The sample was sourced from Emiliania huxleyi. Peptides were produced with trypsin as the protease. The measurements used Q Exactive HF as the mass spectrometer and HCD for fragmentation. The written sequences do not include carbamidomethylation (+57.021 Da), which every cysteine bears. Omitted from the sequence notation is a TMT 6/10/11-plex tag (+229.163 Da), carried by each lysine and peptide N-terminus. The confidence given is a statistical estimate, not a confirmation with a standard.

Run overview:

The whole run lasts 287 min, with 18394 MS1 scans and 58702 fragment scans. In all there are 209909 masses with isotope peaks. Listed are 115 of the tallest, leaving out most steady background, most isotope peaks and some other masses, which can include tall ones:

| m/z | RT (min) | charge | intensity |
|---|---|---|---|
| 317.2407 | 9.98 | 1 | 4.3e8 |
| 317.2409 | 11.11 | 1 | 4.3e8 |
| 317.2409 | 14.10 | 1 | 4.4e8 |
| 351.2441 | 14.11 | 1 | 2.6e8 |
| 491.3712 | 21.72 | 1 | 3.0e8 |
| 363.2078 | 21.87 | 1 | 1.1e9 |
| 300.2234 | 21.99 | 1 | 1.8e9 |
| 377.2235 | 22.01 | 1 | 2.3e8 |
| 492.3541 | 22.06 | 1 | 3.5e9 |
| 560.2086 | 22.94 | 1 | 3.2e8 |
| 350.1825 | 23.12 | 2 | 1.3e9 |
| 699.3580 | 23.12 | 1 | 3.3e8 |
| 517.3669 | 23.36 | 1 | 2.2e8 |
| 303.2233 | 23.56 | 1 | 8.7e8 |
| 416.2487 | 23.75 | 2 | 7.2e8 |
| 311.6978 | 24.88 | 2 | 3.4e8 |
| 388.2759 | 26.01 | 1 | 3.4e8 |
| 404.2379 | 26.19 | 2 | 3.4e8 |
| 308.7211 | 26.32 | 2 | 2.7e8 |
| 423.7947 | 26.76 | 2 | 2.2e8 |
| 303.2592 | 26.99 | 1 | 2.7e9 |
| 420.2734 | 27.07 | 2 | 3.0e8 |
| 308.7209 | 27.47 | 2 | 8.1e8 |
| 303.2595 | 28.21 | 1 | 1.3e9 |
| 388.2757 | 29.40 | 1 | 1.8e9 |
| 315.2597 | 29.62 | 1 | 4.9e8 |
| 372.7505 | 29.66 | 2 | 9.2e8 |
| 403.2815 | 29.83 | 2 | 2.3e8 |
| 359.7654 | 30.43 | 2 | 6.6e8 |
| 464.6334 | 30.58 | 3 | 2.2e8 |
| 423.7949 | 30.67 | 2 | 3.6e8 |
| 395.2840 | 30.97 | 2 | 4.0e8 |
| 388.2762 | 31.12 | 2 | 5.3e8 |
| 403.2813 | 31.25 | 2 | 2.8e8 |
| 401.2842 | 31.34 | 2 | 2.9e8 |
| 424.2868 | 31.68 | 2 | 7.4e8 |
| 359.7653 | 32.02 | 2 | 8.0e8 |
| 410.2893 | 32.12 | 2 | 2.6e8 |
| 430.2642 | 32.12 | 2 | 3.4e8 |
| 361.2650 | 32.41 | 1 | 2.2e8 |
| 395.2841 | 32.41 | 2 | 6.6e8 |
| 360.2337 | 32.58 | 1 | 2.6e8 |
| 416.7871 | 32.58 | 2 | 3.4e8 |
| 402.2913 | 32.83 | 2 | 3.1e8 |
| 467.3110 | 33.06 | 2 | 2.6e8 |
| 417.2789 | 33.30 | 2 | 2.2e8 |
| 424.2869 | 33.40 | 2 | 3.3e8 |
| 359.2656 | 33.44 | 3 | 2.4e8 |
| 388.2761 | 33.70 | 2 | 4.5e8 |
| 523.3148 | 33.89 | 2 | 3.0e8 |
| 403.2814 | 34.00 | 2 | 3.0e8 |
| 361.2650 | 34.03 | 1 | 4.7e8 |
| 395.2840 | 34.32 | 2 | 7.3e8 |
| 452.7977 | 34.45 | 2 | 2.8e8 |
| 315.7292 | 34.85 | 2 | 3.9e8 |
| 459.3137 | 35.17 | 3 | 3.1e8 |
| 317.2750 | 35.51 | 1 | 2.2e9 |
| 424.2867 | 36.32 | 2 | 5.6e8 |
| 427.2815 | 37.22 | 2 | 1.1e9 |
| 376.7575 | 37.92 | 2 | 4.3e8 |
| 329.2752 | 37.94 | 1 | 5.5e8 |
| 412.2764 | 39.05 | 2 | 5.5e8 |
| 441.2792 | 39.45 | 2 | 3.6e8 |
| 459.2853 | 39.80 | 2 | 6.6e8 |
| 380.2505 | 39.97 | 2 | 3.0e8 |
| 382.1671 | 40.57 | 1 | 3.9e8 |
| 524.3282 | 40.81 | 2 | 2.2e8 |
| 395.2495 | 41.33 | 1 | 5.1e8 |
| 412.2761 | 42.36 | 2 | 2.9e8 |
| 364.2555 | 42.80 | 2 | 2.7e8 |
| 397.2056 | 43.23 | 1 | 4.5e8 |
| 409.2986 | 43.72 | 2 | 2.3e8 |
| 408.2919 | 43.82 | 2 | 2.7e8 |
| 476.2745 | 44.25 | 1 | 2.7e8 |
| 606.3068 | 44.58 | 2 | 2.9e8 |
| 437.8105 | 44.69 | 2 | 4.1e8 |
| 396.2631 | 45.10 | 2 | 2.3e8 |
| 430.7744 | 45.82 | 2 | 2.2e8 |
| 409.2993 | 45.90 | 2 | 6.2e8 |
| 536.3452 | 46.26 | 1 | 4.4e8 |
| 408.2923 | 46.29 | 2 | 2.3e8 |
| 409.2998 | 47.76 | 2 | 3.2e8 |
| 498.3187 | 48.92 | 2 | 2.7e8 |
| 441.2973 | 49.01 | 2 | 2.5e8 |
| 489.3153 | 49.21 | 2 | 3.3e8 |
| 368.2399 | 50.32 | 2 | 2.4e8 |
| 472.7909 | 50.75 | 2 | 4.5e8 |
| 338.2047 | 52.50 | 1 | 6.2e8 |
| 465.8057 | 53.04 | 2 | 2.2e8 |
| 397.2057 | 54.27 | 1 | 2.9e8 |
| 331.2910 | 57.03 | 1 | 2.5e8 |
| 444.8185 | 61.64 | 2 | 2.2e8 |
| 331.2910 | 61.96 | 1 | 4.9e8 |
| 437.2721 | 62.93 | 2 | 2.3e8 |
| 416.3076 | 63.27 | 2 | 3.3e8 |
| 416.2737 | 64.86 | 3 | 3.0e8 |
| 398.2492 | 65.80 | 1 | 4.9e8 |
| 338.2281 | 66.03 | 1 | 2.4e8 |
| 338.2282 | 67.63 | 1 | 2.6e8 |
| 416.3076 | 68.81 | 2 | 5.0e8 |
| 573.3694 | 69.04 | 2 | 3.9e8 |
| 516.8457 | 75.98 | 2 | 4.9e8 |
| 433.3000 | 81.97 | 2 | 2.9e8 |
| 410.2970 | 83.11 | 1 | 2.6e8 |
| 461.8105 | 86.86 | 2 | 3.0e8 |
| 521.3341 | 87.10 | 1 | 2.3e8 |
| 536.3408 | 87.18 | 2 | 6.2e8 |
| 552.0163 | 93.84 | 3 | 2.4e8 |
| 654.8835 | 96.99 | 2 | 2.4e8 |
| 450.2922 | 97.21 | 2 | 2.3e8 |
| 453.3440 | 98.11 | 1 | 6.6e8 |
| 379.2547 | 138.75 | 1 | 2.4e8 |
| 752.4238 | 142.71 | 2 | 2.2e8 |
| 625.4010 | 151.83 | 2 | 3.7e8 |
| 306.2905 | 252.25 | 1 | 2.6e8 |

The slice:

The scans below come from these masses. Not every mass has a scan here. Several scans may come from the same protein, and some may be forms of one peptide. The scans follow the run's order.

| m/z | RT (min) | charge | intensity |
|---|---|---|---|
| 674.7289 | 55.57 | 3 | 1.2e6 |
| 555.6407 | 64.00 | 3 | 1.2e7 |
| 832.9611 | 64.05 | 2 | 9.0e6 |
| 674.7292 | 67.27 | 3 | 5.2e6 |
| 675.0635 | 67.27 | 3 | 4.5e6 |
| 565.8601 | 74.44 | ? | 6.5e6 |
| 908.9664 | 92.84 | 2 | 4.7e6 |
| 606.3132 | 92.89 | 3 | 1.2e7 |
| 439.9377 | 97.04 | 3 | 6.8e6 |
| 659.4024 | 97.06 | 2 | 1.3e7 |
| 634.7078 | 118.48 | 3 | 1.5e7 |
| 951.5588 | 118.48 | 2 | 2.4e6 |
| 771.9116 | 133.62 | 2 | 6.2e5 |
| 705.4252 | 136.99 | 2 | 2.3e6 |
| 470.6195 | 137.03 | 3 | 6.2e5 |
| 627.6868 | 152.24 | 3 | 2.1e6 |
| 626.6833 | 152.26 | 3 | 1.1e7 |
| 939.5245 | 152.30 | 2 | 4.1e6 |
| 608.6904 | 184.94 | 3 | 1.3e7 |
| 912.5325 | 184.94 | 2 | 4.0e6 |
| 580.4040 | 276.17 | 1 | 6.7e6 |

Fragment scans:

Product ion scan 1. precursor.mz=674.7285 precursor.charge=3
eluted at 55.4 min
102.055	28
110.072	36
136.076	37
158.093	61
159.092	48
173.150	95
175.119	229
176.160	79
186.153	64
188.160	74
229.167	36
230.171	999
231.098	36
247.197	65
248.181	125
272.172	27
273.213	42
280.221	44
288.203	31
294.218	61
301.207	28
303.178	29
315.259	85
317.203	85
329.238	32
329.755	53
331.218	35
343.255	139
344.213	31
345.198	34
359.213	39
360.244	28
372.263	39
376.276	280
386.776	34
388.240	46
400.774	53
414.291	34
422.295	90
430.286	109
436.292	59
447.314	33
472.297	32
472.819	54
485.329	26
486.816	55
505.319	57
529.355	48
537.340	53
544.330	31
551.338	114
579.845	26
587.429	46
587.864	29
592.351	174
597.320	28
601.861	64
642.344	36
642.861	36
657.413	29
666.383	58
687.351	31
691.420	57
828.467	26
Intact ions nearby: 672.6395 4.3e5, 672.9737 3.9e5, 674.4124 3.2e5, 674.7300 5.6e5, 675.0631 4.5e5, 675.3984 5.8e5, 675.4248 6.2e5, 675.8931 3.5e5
Assigned peaks: 376.28 [y1], 505.32 [y2], 592.35 [y3], 691.42 [y4], 587.43 [b1], 294.22 [b1^2+], 372.26 [b3^2+], 400.77 [b4^2+], 436.29 [b5^2+], 486.82 [b6^2+], 551.34 [b7^2+], 601.86 [b8^2+], 666.38 [b9^2+], 102.06 [Imm-E], 230.17 [tag ion]
Proposed peptide: KVGGATETEVSEK - secure
Source protein: Heat shock protein 60 (EMIHUDRAFT_459873, R1D6F2)

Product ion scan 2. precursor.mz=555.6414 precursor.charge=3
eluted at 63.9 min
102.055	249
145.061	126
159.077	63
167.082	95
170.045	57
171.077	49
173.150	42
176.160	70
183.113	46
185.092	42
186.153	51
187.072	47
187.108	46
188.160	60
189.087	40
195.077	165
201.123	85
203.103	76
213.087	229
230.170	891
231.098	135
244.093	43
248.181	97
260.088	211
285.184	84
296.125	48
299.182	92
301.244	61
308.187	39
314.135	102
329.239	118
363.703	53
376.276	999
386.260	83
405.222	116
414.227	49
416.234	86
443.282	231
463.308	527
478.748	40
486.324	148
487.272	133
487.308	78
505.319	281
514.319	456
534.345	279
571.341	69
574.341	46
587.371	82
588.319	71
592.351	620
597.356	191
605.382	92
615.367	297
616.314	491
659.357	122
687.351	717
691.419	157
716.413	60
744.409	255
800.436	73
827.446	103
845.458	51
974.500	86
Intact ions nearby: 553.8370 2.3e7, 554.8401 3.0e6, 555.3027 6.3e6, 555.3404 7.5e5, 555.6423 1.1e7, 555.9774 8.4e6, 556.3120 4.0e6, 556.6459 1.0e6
Compared with scan 1, this peptide measures about 357.26 Da lighter. The peaks in common include scan 1's y1, y2, y3 and y4.
Assigned peaks: 376.28 [y1], 505.32 [y2], 592.35 [y3], 691.42 [y4], 329.24 [b1], 386.26 [b2], 443.28 [b3], 514.32 [b4], 615.37 [b5], 744.41 [b6], 845.46 [b7], 974.50 [b8], 487.31 [y2-18], 574.34 [y3-18], 597.36 [b5-18], 827.45 [b7-18], 301.24 [a1], 486.32 [a4], 587.37 [a5], 716.41 [a6], 102.06 [Imm-E], 230.17 [tag ion]
Proposed peptide: VGGATETEVSEK - secure
Source protein: Heat shock protein 60 (EMIHUDRAFT_459873, R1D6F2)

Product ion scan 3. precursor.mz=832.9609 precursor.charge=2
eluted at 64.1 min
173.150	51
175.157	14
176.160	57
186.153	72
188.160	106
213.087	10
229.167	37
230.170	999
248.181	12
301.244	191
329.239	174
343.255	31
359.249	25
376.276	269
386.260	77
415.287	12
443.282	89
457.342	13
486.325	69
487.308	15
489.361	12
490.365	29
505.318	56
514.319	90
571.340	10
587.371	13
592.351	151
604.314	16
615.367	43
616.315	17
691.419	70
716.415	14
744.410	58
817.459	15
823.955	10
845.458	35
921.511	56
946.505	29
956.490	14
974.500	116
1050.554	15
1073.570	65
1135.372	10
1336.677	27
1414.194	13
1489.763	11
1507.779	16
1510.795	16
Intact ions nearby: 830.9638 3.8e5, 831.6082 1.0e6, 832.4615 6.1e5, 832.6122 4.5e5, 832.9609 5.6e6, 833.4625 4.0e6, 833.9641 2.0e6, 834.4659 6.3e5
Same neutral mass as scan 2, at another charge and at about the same time. Recurring here: scan 2's b5, b6, b7, b8, y1, y2, y3 and y4.
Assigned peaks: 376.28 [y1], 505.32 [y2], 592.35 [y3], 691.42 [y4], 921.51 [y6], 1050.55 [y7], 1336.68 [y11], 329.24 [b1], 386.26 [b2], 443.28 [b3], 514.32 [b4], 615.37 [b5], 744.41 [b6], 845.46 [b7], 974.50 [b8], 1073.57 [b9], 359.25 [y1-17], 487.31 [y2-18], 956.49 [b8-18], 301.24 [a1], 415.29 [a3], 486.33 [a4], 587.37 [a5], 716.42 [a6], 817.46 [a7], 946.51 [a8], 823.96 [p-18^2+], 230.17 [tag ion]
Proposed peptide: VGGATETEVSEK - secure
Source protein: Heat shock protein 60 (EMIHUDRAFT_459873, R1D6F2)

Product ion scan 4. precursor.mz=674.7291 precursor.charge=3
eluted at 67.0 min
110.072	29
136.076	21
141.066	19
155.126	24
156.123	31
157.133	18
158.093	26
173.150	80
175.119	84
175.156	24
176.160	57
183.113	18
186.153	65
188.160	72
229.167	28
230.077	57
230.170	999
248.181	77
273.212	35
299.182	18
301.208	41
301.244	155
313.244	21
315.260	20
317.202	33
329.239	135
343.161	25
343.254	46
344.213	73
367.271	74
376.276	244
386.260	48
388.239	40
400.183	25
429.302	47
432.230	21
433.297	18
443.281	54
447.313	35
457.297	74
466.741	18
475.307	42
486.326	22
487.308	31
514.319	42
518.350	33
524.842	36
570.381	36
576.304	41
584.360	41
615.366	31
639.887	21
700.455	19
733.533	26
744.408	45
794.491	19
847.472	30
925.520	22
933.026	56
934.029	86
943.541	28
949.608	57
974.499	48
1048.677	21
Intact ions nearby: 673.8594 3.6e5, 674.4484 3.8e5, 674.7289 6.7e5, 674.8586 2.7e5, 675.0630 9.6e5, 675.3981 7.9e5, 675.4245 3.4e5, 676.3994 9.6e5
Compared with scan 3, the neutral mass is about 357.26 Da heavier. Recurring here: scan 3's b1, b2, b3, b4, b5, b6, b8 and y1. Shifted by that mass: that scan's y3 to 949.61 (y4 here), y4 to 1048.68 (y5 here).
Assigned peaks: 376.28 [y1], 733.53 [y2], 367.27 [y2^2+], 949.61 [y4], 475.31 [y4^2+], 1048.68 [y5], 524.84 [y5^2+], 639.89 [y7^2+], 847.47 [y12^2+], 329.24 [b1], 386.26 [b2], 443.28 [b3], 514.32 [b4], 615.37 [b5], 744.41 [b6], 974.50 [b8], 301.24 [a1], 486.33 [a4], 230.17 [tag ion]
Proposed peptide: VGGATETEVSEKK - secure
Source protein: Heat shock protein 60 (EMIHUDRAFT_459873, R1D6F2)

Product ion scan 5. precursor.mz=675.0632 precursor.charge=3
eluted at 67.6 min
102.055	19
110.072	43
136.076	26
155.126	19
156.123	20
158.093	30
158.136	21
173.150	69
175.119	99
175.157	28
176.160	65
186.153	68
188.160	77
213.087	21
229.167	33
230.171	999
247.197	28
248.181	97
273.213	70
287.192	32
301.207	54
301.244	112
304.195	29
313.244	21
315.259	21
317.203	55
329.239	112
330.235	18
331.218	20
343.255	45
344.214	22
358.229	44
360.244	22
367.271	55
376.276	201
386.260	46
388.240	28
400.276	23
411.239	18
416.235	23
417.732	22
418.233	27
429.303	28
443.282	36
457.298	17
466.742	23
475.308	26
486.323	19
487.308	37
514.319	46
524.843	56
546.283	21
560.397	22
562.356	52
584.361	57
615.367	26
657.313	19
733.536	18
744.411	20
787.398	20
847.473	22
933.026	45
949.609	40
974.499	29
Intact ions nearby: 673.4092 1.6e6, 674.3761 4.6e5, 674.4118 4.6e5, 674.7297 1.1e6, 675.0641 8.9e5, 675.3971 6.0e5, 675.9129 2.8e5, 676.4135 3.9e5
Assigned peaks: 376.28 [y1], 733.54 [y2], 367.27 [y2^2+], 949.61 [y4], 475.31 [y4^2+], 524.84 [y5^2+], 847.47 [y12^2+], 329.24 [b1], 386.26 [b2], 443.28 [b3], 514.32 [b4], 615.37 [b5], 744.41 [b6], 974.50 [b8], 301.24 [a1], 486.32 [a4], 102.06 [Imm-E], 230.17 [tag ion]
Proposed peptide: VGGATETEVSEKK selected as M+1 - secure
Source protein: Heat shock protein 60 (EMIHUDRAFT_459873, R1D6F2)

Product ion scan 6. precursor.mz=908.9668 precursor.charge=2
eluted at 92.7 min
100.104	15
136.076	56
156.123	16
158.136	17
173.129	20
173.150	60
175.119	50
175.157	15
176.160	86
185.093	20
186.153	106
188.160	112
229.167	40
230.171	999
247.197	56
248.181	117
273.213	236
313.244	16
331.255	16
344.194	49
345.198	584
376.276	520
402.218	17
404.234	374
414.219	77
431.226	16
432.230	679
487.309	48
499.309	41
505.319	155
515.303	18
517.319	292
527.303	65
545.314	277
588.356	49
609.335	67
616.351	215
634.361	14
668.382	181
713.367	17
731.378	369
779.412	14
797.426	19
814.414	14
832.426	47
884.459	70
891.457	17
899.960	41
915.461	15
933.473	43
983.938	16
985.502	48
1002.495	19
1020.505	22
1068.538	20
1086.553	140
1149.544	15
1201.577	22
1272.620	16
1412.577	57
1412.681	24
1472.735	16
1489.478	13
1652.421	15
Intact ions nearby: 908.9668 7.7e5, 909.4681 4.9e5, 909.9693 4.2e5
Assigned peaks: 376.28 [y1], 505.32 [y2], 668.38 [y3], 797.43 [y4], 884.46 [y5], 985.50 [y6], 1086.55 [y7], 1201.58 [y8], 1272.62 [y9], 1472.74 [y11], 345.20 [b1], 432.23 [b2], 545.31 [b3], 616.35 [b4], 731.38 [b5], 832.43 [b6], 933.47 [b7], 1020.51 [b8], 1149.54 [b9], 487.31 [y2-18], 779.41 [y4-18], 1068.54 [y7-18], 414.22 [b2-18], 527.30 [b3-18], 713.37 [b5-18], 814.41 [b6-18], 915.46 [b7-18], 1002.50 [b8-18], 404.23 [a2], 517.32 [a3], 588.36 [a4], 899.96 [p-18^2+], 136.08 [Imm-Y], 230.17 [tag ion]
Proposed peptide: DSIADTTSEYEK - secure
Source protein: Heat shock protein 60 (EMIHUDRAFT_459873, R1D6F2)

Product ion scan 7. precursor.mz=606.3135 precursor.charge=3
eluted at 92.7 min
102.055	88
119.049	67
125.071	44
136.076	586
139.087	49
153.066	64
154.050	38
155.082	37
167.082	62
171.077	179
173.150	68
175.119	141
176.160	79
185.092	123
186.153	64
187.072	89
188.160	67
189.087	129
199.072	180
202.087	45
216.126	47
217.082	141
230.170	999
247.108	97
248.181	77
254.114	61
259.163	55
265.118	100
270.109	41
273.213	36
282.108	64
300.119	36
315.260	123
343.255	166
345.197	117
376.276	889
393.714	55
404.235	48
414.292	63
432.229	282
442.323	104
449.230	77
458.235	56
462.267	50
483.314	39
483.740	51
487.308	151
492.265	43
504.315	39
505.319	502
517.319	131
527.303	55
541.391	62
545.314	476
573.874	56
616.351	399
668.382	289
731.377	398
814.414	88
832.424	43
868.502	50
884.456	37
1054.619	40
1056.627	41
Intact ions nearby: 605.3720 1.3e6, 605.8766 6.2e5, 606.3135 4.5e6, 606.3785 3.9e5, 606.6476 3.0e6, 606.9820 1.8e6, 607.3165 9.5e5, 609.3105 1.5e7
Same neutral mass as scan 6, at another charge and at about the same time. Recurring here: scan 6's b3, b4, b5, b6, y1, y2, y3 and y5.
Assigned peaks: 376.28 [y1], 505.32 [y2], 668.38 [y3], 884.46 [y5], 345.20 [b1], 432.23 [b2], 545.31 [b3], 616.35 [b4], 731.38 [b5], 832.42 [b6], 487.31 [y2-18], 527.30 [b3-18], 814.41 [b6-18], 404.24 [a2], 517.32 [a3], 171.08 [int. TS-18], 187.07 [int. AD], 189.09 [int. TS], 199.07 [int. DT-18], 217.08 [int. DT], 102.06 [Imm-E], 136.08 [Imm-Y], 230.17 [tag ion]
Proposed peptide: DSIADTTSEYEK - secure
Source protein: Heat shock protein 60 (EMIHUDRAFT_459873, R1D6F2)

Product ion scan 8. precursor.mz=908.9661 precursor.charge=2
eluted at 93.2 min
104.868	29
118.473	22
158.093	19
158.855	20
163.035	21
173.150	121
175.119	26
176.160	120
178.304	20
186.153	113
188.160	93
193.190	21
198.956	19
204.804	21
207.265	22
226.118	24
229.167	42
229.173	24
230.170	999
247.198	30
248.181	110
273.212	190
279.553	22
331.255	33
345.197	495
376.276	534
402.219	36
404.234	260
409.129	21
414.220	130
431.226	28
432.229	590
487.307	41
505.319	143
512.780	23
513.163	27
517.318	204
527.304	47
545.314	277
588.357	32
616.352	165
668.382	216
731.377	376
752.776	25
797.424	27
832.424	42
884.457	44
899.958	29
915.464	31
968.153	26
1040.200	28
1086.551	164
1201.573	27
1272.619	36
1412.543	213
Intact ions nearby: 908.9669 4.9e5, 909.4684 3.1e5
The same neutral mass as scan 7, in a different charge state and at about the same time. Shared peaks include that scan's b3, b4, b5, b6, y1, y2, y3 and y5.
Assigned peaks: 376.28 [y1], 505.32 [y2], 668.38 [y3], 797.42 [y4], 884.46 [y5], 1086.55 [y7], 1201.57 [y8], 1272.62 [y9], 345.20 [b1], 432.23 [b2], 545.31 [b3], 616.35 [b4], 731.38 [b5], 832.42 [b6], 487.31 [y2-18], 414.22 [b2-18], 527.30 [b3-18], 915.46 [b7-18], 404.23 [a2], 517.32 [a3], 588.36 [a4], 899.96 [p-18^2+], 230.17 [tag ion]
Proposed peptide: DSIADTTSEYEK - secure
Source protein: Heat shock protein 60 (EMIHUDRAFT_459873, R1D6F2)

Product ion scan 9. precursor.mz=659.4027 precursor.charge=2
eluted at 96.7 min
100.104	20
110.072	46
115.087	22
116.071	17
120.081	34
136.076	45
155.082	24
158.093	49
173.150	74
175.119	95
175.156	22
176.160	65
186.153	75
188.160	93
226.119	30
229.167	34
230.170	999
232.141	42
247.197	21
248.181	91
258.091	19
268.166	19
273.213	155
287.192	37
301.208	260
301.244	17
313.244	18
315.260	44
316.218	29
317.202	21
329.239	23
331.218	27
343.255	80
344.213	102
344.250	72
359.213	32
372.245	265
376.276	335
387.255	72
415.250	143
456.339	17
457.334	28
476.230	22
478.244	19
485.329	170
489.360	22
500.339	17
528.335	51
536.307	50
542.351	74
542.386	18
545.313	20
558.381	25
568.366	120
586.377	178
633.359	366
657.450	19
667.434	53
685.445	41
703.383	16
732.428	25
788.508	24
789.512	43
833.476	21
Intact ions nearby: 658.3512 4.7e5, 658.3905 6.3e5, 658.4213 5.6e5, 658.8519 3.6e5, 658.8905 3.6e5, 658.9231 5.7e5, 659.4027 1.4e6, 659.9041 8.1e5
Assigned peaks: 376.28 [y1], 536.31 [y2], 633.36 [y3], 732.43 [y4], 833.48 [y5], 301.21 [b1], 372.25 [b2], 485.33 [b3], 586.38 [b4], 685.45 [b5], 568.37 [b4-18], 667.43 [b5-18], 273.21 [a1], 344.25 [a2], 457.33 [a3], 558.38 [a4], 657.45 [a5], 258.09 [int. PC], 230.17 [tag ion]
Proposed peptide: AALTVPCK - secure
Source protein: Heat shock protein 60 (EMIHUDRAFT_459873, R1D6F2)

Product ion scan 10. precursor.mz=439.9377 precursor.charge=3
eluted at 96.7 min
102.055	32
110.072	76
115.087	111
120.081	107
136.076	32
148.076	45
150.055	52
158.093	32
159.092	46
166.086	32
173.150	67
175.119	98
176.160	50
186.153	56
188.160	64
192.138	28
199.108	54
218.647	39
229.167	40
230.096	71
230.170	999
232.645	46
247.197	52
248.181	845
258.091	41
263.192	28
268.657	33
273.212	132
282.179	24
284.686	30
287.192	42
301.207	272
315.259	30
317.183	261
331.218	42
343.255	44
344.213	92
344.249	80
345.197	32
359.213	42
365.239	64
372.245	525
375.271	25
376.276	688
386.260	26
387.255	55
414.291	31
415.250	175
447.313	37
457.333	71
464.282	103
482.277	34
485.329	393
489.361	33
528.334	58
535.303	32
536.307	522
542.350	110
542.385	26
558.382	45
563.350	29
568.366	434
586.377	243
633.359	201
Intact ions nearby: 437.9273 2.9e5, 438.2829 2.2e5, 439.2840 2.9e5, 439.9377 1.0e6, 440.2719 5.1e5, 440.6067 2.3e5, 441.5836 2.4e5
The same neutral mass as scan 9, in a different charge state and at about the same time. Recurring here: that scan's b1, b2, b3, b4, y1, y2 and y3.
Assigned peaks: 376.28 [y1], 536.31 [y2], 268.66 [y2^2+], 633.36 [y3], 317.18 [y3^2+], 301.21 [b1], 372.25 [b2], 485.33 [b3], 586.38 [b4], 568.37 [b4-18], 273.21 [a1], 344.25 [a2], 457.33 [a3], 558.38 [a4], 230.10 [int. PC-28], 258.09 [int. PC], 230.17 [tag ion]
Proposed peptide: AALTVPCK - secure
Source protein: Heat shock protein 60 (EMIHUDRAFT_459873, R1D6F2)

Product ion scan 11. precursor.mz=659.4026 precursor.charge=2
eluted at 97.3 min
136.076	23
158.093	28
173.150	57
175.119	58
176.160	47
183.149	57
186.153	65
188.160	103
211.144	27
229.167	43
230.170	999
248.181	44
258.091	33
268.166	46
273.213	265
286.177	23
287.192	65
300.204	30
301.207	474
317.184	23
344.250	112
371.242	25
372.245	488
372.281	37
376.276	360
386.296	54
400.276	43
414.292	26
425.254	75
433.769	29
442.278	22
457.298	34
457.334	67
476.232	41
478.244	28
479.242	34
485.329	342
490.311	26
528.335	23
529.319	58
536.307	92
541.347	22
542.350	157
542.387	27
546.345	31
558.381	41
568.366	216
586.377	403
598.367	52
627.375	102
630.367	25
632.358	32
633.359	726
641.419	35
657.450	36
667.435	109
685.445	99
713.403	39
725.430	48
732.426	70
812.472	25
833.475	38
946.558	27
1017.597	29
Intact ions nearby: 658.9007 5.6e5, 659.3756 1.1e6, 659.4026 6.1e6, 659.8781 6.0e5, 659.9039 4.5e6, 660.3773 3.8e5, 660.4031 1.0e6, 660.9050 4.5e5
Same precursor as scan 9. Recurring here: that scan's b3, b4, b5, y1, y2, y3, y4 and y5.
Assigned peaks: 376.28 [y1], 536.31 [y2], 633.36 [y3], 732.43 [y4], 833.48 [y5], 946.56 [y6], 1017.60 [y7], 301.21 [b1], 372.25 [b2], 485.33 [b3], 586.38 [b4], 685.45 [b5], 568.37 [b4-18], 667.44 [b5-18], 273.21 [a1], 344.25 [a2], 457.33 [a3], 558.38 [a4], 657.45 [a5], 258.09 [int. PC], 268.17 [int. ALT-18], 286.18 [int. ALT], 230.17 [tag ion]
Proposed peptide: AALTVPCK - secure
Source protein: Heat shock protein 60 (EMIHUDRAFT_459873, R1D6F2)
Further peaks fit a co-eluting peptide: AIDTM(ox)VPIGR/2 at m/z 659.37, with 175.12 [y1], 414.29 [b2], 442.28 [y4], 529.32 [b3], 541.35 [y5], 630.37 [b4]

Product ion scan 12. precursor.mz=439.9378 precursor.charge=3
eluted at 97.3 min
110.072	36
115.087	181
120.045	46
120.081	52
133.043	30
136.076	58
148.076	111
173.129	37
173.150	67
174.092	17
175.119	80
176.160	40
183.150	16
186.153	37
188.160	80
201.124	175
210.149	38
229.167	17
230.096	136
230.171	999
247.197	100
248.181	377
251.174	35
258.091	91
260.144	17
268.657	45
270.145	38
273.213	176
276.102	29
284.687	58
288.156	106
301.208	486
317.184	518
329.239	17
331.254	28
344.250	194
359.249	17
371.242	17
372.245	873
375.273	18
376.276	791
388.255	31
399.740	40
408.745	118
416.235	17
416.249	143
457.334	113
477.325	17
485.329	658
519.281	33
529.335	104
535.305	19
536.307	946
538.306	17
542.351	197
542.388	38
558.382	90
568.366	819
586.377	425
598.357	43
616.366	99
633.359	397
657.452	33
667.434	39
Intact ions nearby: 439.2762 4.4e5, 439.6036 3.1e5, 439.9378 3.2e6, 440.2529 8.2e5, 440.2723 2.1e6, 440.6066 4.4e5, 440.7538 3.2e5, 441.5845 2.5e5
The same precursor as scan 10. The peaks in common include that scan's b2, b3, b4, y1, y2, y2^2+, y3 and y3^2+.
Assigned peaks: 376.28 [y1], 536.31 [y2], 268.66 [y2^2+], 633.36 [y3], 317.18 [y3^2+], 301.21 [b1], 372.25 [b2], 485.33 [b3], 586.38 [b4], 359.25 [y1-17], 519.28 [y2-17], 260.14 [y2-17^2+], 568.37 [b4-18], 667.43 [b5-18], 273.21 [a1], 344.25 [a2], 457.33 [a3], 558.38 [a4], 173.13 [int. TV-28], 201.12 [int. TV], 230.10 [int. PC-28], 258.09 [int. PC], 133.04 [Imm-C(cam)], 230.17 [tag ion]
Proposed peptide: AALTVPCK - secure
Source protein: Heat shock protein 60 (EMIHUDRAFT_459873, R1D6F2)

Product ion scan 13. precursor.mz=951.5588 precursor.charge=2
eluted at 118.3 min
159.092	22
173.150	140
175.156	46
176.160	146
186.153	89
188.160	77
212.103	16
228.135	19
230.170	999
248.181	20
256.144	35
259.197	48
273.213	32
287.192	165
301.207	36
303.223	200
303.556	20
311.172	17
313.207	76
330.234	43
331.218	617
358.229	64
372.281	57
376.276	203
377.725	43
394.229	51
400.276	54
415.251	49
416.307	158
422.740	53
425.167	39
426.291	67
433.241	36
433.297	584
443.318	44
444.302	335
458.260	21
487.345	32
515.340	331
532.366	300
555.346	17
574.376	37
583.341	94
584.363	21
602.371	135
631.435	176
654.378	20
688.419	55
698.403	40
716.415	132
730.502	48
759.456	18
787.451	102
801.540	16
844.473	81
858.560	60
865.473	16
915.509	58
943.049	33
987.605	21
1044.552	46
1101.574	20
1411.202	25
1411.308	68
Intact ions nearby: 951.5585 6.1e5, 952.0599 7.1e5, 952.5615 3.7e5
Assigned peaks: 376.28 [y1], 433.30 [y2], 532.37 [y3], 631.44 [y4], 730.50 [y5], 801.54 [y6], 858.56 [y7], 987.61 [y8], 331.22 [b1], 444.30 [b2], 515.34 [b3], 602.37 [b4], 716.42 [b5], 787.45 [b6], 844.47 [b7], 915.51 [b8], 1044.55 [b9], 1101.57 [b10], 426.29 [b2-18], 584.36 [b4-18], 698.40 [b5-18], 303.22 [a1], 416.31 [a2], 487.35 [a3], 574.38 [a4], 688.42 [a5], 759.46 [a6], 943.05 [p-17^2+], 228.14 [int. GAV], 230.17 [tag ion]
Proposed peptide: TIASNAGAEGAVVVGK - secure
Source protein: Heat shock protein 60 (EMIHUDRAFT_459873, R1D6F2)

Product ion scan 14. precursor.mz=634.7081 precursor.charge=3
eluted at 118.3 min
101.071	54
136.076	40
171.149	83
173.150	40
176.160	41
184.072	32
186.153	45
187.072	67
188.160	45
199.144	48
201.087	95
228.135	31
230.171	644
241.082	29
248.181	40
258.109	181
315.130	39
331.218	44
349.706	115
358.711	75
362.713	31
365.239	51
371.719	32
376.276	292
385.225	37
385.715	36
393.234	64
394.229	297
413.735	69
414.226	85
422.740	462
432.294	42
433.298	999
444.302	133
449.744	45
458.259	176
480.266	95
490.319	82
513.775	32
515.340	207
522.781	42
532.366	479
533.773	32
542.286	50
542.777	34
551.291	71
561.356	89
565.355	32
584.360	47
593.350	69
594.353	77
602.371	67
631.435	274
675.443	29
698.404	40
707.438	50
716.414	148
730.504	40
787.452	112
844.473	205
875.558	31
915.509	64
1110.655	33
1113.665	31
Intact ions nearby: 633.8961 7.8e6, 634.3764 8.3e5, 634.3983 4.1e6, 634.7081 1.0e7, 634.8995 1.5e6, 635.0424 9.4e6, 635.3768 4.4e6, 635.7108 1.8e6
Same neutral mass as scan 13, in a different charge state and at about the same time. Shared peaks include that scan's b6, b7, b8, y1, y2, y3, y4 and y5.
Assigned peaks: 376.28 [y1], 433.30 [y2], 532.37 [y3], 631.44 [y4], 730.50 [y5], 331.22 [b1], 444.30 [b2], 515.34 [b3], 602.37 [b4], 716.41 [b5], 787.45 [b6], 844.47 [b7], 915.51 [b8], 584.36 [b4-18], 698.40 [b5-18], 171.15 [int. VV-28], 187.07 [int. EG], 199.14 [int. VV], 201.09 [int. AE], 228.14 [int. GAV], 258.11 [int. GAE], 315.13 [int. GAEG], 230.17 [tag ion]
Proposed peptide: TIASNAGAEGAVVVGK - secure
Source protein: Heat shock protein 60 (EMIHUDRAFT_459873, R1D6F2)

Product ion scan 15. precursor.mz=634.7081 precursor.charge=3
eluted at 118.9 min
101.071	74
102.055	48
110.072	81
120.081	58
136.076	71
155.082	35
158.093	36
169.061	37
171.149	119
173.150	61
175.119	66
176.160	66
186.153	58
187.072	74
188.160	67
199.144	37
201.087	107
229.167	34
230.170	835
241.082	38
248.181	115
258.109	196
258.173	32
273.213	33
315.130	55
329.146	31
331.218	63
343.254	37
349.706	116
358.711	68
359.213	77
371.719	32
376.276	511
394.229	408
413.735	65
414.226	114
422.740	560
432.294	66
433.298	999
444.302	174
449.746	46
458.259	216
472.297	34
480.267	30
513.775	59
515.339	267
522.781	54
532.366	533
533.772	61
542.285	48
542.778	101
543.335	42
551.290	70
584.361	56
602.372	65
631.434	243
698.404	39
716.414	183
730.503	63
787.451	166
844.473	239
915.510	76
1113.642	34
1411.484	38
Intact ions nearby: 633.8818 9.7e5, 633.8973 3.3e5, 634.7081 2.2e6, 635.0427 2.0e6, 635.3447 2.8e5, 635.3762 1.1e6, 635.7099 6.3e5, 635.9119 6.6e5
Same precursor as scan 14. The peaks in common include that scan's b6, b7, b8, y1, y2, y3, y4 and y5.
Assigned peaks: 376.28 [y1], 433.30 [y2], 532.37 [y3], 631.43 [y4], 730.50 [y5], 331.22 [b1], 444.30 [b2], 515.34 [b3], 602.37 [b4], 716.41 [b5], 787.45 [b6], 844.47 [b7], 915.51 [b8], 258.17 [y3-17^2+], 584.36 [b4-18], 698.40 [b5-18], 169.06 [int. EG-18], 171.15 [int. VV-28], 187.07 [int. EG], 199.14 [int. VV], 201.09 [int. AE], 258.11 [int. GAE], 315.13 [int. GAEG], 329.15 [int. AGAE], 102.06 [Imm-E], 230.17 [tag ion]
Proposed peptide: TIASNAGAEGAVVVGK - secure
Source protein: Heat shock protein 60 (EMIHUDRAFT_459873, R1D6F2)

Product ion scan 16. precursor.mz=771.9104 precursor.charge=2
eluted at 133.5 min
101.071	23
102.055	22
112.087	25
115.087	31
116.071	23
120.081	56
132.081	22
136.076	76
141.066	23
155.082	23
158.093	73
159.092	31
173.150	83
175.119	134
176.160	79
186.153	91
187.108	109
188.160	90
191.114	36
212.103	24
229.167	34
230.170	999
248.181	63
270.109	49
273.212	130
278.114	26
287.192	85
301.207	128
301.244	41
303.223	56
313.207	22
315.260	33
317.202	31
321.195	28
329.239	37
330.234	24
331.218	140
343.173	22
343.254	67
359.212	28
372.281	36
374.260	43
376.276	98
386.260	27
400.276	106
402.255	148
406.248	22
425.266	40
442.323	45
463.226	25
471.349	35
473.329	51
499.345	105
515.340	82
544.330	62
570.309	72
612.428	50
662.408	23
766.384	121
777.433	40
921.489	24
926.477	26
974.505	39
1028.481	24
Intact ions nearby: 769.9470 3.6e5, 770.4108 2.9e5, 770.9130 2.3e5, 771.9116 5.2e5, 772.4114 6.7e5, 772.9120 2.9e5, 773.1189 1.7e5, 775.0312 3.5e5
Assigned peaks: 175.12 [y1], 766.38 [y8], 1028.48 [y10], 331.22 [b1], 402.26 [b2], 515.34 [b3], 662.41 [b4], 777.43 [b5], 921.49 [b7], 158.09 [y1-17], 343.17 [y4-17], 303.22 [a1], 374.26 [a2], 278.11 [int. YGG], 112.09 [Imm-R-17], 120.08 [Imm-F], 136.08 [Imm-Y], 230.17 [tag ion]
Proposed peptide: TALFDGSVYGGAR - secure
Source protein: Peptidase S49 domain-containing protein (EHUX00137_LOCUS13872, A0A7S3W8Y7)

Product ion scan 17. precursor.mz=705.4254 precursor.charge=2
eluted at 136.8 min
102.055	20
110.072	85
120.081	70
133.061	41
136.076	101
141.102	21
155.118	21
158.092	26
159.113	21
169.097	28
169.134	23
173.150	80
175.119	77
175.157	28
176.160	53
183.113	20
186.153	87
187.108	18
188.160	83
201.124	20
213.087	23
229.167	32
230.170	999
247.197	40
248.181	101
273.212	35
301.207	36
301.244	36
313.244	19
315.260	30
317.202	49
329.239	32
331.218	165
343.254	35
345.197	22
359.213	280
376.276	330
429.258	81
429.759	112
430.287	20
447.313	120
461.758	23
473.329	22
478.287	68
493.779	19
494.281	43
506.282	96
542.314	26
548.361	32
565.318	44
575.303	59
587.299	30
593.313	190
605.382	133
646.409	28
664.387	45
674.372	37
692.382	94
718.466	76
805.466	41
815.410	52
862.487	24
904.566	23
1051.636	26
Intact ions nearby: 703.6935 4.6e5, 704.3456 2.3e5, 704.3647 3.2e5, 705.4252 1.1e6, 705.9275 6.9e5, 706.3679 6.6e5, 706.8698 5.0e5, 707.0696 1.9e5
Assigned peaks: 376.28 [y1], 447.31 [y2], 548.36 [y3], 605.38 [y4], 718.47 [y5], 904.57 [y7], 1051.64 [y8], 359.21 [b1], 506.28 [b2], 593.31 [b3], 692.38 [b4], 805.47 [b5], 862.49 [b6], 430.29 [y2-17], 575.30 [b3-18], 674.37 [b4-18], 331.22 [a1], 478.29 [a2], 565.32 [a3], 664.39 [a4], 159.11 [int. SV-28], 169.10 [int. SV-18], 187.11 [int. SV], 102.06 [Imm-E], 120.08 [Imm-F], 230.17 [tag ion]
Proposed peptide: EFSVLGTAK - secure
Source protein: Heat shock protein 60 (EMIHUDRAFT_459873, R1D6F2)

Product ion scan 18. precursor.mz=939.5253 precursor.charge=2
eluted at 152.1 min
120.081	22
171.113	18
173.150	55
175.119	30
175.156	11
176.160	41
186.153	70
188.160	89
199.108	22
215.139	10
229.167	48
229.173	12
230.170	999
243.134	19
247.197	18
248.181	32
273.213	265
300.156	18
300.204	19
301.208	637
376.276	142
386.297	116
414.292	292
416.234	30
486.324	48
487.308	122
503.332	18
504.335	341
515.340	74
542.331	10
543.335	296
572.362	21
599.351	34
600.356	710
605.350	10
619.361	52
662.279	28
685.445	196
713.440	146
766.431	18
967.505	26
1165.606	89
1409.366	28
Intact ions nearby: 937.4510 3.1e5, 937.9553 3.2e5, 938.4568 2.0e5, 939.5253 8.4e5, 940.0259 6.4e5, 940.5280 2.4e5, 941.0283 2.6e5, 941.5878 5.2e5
Assigned peaks: 376.28 [y1], 504.34 [y2], 619.36 [y3], 766.43 [y4], 967.51 [y6], 1165.61 [y8], 301.21 [b1], 414.29 [b2], 543.34 [b3], 600.36 [b4], 713.44 [b5], 486.32 [y2-18], 487.31 [y2-17], 273.21 [a1], 386.30 [a2], 515.34 [a3], 572.36 [a4], 685.45 [a5], 171.11 [int. GI], 199.11 [int. PT], 215.14 [int. LE-28], 243.13 [int. LE], 300.16 [int. LEG], 662.28 [int. PTSNFD], 120.08 [Imm-F], 230.17 [tag ion]
Proposed peptide: ALEGIPTSNFDQK - secure
Source protein: Heat shock protein 60 (EMIHUDRAFT_459873, R1D6F2)

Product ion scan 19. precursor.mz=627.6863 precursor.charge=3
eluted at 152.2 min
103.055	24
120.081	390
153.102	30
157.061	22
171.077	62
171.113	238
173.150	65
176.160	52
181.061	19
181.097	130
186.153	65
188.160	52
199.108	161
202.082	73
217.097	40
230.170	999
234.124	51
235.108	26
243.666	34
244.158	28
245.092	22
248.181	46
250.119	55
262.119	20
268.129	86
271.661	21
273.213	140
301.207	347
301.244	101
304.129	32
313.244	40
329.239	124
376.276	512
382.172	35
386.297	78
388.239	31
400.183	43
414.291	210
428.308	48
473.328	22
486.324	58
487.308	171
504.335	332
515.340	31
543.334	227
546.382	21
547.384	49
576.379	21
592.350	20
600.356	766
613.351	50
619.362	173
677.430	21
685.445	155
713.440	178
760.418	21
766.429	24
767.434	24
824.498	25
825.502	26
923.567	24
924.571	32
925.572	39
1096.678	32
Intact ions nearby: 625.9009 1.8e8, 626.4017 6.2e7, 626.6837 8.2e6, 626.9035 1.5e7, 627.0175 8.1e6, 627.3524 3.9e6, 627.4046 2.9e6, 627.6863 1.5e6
Assigned peaks: 376.28 [y1], 504.34 [y2], 619.36 [y3], 766.43 [y4], 301.21 [b1], 414.29 [b2], 543.33 [b3], 600.36 [b4], 713.44 [b5], 486.32 [y2-18], 487.31 [y2-17], 244.16 [y2-17^2+], 273.21 [a1], 386.30 [a2], 515.34 [a3], 685.45 [a5], 171.11 [int. GI], 181.10 [int. PT-18], 199.11 [int. PT], 202.08 [int. SN], 234.12 [int. NF-28], 262.12 [int. NF], 400.18 [int. PTSN], 120.08 [Imm-F], 230.17 [tag ion], 767.43 [y4 isotope]
Proposed peptide: ALEGIPTSNFDQK selected as M+3 - probable
Source protein: Heat shock protein 60 (EMIHUDRAFT_459873, R1D6F2)

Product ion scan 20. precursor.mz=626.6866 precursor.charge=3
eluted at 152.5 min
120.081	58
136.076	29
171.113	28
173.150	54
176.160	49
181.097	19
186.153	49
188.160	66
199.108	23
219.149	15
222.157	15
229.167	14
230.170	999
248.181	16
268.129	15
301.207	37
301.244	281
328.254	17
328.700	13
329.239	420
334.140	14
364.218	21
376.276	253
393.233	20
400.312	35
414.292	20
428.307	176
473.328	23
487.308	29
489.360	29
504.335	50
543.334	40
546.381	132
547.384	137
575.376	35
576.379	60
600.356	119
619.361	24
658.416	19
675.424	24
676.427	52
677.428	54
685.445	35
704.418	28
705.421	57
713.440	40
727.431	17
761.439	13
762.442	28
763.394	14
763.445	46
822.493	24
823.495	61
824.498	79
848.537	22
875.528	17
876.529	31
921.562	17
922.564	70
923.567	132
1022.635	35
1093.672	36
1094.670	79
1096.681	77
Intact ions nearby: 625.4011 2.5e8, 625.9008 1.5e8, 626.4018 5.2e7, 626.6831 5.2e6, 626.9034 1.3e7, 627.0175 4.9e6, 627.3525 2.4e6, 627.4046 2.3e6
Same neutral mass as scan 18, in a different charge state and at about the same time. The peaks in common include that scan's b1, b2, b3, b4, b5, y1, y2 and y3.
Assigned peaks: 376.28 [y1], 504.34 [y2], 619.36 [y3], 301.21 [b1], 414.29 [b2], 543.33 [b3], 600.36 [b4], 713.44 [b5], 487.31 [y2-17], 685.45 [a5], 120.08 [Imm-F], 230.17 [tag ion]
Proposed peptide: ALEGIPTSNFDQK - probable
Source protein: Heat shock protein 60 (EMIHUDRAFT_459873, R1D6F2)
Further peaks fit a co-eluting peptide: VVFEGLK/2 at m/z 625.40, with 428.31 [b2], 489.36 [y2], 546.38 [y3], 575.38 [b3], 675.42 [y4], 704.42 [b4], 761.44 [b5], 822.49 [y5], 921.56 [y6]

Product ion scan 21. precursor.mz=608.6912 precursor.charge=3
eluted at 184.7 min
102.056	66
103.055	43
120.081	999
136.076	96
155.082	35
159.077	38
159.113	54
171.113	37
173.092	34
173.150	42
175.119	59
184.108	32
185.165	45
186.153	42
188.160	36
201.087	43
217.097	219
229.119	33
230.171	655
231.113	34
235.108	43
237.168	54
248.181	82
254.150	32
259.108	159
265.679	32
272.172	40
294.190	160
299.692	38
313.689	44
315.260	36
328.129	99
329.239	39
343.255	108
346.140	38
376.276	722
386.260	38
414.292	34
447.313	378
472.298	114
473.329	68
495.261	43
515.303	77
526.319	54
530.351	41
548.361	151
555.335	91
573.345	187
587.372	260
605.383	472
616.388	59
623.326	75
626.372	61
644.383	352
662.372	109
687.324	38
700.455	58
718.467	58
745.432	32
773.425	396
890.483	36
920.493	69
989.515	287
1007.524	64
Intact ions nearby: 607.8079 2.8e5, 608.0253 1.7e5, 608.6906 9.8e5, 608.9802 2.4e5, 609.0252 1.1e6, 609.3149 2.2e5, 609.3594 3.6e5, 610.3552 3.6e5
Compared with scan 17, this peptide measures about 414.22 Da heavier. The peaks in common include that scan's y1, y2, y3, y4 and y5. Moved by the same mass: that scan's b1 to 773.43 (b5 here), b2 to 920.49 (b6 here), b3 to 1007.52 (b7 here).
Assigned peaks: 376.28 [y1], 447.31 [y2], 548.36 [y3], 605.38 [y4], 718.47 [y5], 526.32 [y8^2+], 343.26 [b1], 472.30 [b2], 573.35 [b3], 644.38 [b4], 773.43 [b5], 920.49 [b6], 1007.52 [b7], 530.35 [y3-18], 265.68 [y3-18^2+], 587.37 [y4-18], 294.19 [y4-18^2+], 700.46 [y5-18], 555.34 [b3-18], 989.52 [b7-18], 315.26 [a1], 616.39 [a4], 745.43 [a5], 155.08 [int. TA-18], 159.08 [int. GT], 171.11 [int. LG], 173.09 [int. TA], 201.09 [int. AE], 217.10 [int. FS-18], 235.11 [int. FS], 102.06 [Imm-E], 120.08 [Imm-F], 230.17 [tag ion]
Proposed peptide: LETAEFSVLGTAK - secure
Source protein: Heat shock protein 60 (EMIHUDRAFT_459873, R1D6F2)

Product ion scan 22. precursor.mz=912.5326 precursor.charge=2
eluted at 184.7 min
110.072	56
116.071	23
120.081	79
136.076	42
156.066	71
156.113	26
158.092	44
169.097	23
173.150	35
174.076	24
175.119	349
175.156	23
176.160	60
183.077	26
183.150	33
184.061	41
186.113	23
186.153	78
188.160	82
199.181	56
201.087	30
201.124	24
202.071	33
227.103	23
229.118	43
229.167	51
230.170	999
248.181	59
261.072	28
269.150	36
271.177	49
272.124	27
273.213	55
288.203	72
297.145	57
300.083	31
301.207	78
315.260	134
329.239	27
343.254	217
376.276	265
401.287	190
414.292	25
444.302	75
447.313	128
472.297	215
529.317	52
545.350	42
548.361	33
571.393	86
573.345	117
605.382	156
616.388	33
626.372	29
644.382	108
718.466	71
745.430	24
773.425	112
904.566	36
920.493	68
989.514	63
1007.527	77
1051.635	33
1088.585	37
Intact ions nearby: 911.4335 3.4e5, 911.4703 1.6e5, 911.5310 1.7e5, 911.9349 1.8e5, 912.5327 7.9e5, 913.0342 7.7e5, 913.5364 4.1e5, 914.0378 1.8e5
Same neutral mass as scan 21, at another charge and at about the same time. Recurring here: scan 21's b5, b6, b7, y1, y2, y3, y4 and y5.
Assigned peaks: 376.28 [y1], 447.31 [y2], 548.36 [y3], 605.38 [y4], 718.47 [y5], 904.57 [y7], 1051.64 [y8], 343.25 [b1], 472.30 [b2], 573.35 [b3], 644.38 [b4], 773.43 [b5], 920.49 [b6], 1007.53 [b7], 989.51 [b7-18], 1088.59 [b8-18], 315.26 [a1], 444.30 [a2], 545.35 [a3], 616.39 [a4], 745.43 [a5], 120.08 [Imm-F], 230.17 [tag ion]
Proposed peptide: LETAEFSVLGTAK - secure
Source protein: Heat shock protein 60 (EMIHUDRAFT_459873, R1D6F2)

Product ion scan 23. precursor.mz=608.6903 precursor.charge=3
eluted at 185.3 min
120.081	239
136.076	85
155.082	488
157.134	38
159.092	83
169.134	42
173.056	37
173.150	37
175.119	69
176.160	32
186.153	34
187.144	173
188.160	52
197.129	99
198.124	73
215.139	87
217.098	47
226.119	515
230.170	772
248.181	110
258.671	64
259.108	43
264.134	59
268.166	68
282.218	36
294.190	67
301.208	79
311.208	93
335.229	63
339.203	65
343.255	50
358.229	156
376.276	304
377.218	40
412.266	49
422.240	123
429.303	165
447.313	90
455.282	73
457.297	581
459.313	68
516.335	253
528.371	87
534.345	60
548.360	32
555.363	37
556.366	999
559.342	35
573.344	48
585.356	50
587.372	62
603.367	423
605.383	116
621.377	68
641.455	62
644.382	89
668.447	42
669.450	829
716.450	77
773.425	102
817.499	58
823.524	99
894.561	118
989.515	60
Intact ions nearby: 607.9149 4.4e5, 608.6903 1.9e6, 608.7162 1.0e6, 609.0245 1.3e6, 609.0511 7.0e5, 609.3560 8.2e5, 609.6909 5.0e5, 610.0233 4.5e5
Same neutral mass as scan 22, in a different charge state. Shared peaks include that scan's b1, b3, b4, b5, y1, y2, y3 and y4.
Assigned peaks: 376.28 [y1], 447.31 [y2], 548.36 [y3], 605.38 [y4], 343.26 [b1], 573.34 [b3], 644.38 [b4], 773.43 [b5], 429.30 [y2-18], 587.37 [y4-18], 294.19 [y4-18^2+], 989.52 [b7-18], 120.08 [Imm-F], 230.17 [tag ion]
Proposed peptide: LETAEFSVLGTAK - probable
Source protein: Heat shock protein 60 (EMIHUDRAFT_459873, R1D6F2)

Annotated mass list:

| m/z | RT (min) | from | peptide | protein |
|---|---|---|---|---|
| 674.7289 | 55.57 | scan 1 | KVGGATETEVSEK | Heat shock protein 60 (R1D6F2) |
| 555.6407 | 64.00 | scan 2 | VGGATETEVSEK | Heat shock protein 60 (R1D6F2) |
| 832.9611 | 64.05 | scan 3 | VGGATETEVSEK | Heat shock protein 60 (R1D6F2) |
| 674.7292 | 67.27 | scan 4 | VGGATETEVSEKK | Heat shock protein 60 (R1D6F2) |
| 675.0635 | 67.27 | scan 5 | VGGATETEVSEKK selected as M+1 | Heat shock protein 60 (R1D6F2) |
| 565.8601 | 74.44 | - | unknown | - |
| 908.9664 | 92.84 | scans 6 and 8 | DSIADTTSEYEK | Heat shock protein 60 (R1D6F2) |
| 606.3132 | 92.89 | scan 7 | DSIADTTSEYEK | Heat shock protein 60 (R1D6F2) |
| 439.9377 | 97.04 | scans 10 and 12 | AALTVPCK | Heat shock protein 60 (R1D6F2) |
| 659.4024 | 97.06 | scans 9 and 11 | AALTVPCK | Heat shock protein 60 (R1D6F2) |
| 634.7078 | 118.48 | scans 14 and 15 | TIASNAGAEGAVVVGK | Heat shock protein 60 (R1D6F2) |
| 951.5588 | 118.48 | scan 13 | TIASNAGAEGAVVVGK | Heat shock protein 60 (R1D6F2) |
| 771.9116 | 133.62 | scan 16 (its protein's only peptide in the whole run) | TALFDGSVYGGAR | Peptidase S49 domain-containing protein (A0A7S3W8Y7) (rests on one peptide) |
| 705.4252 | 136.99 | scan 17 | EFSVLGTAK | Heat shock protein 60 (R1D6F2) |
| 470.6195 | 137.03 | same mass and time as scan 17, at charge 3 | EFSVLGTAK | Heat shock protein 60 (R1D6F2) |
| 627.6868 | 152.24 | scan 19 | ALEGIPTSNFDQK selected as M+3 | Heat shock protein 60 (R1D6F2) |
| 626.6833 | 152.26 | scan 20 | ALEGIPTSNFDQK | Heat shock protein 60 (R1D6F2) |
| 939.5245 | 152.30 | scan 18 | ALEGIPTSNFDQK | Heat shock protein 60 (R1D6F2) |
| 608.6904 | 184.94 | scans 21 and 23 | LETAEFSVLGTAK | Heat shock protein 60 (R1D6F2) |
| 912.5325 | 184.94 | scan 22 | LETAEFSVLGTAK | Heat shock protein 60 (R1D6F2) |
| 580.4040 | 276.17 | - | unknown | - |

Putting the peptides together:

- Scans 1, 2, 3, 4, 5, 6, 7, 8, 9, 10, 11, 12, 13, 14, 15, 17, 18, 19, 20, 21, 22 and 23: 9 peptides of Heat shock protein 60 (EMIHUDRAFT_459873, R1D6F2). These scans cover residues 350-362, 371-382, 400-413, 445-457 and 465-488 of its 504 residues.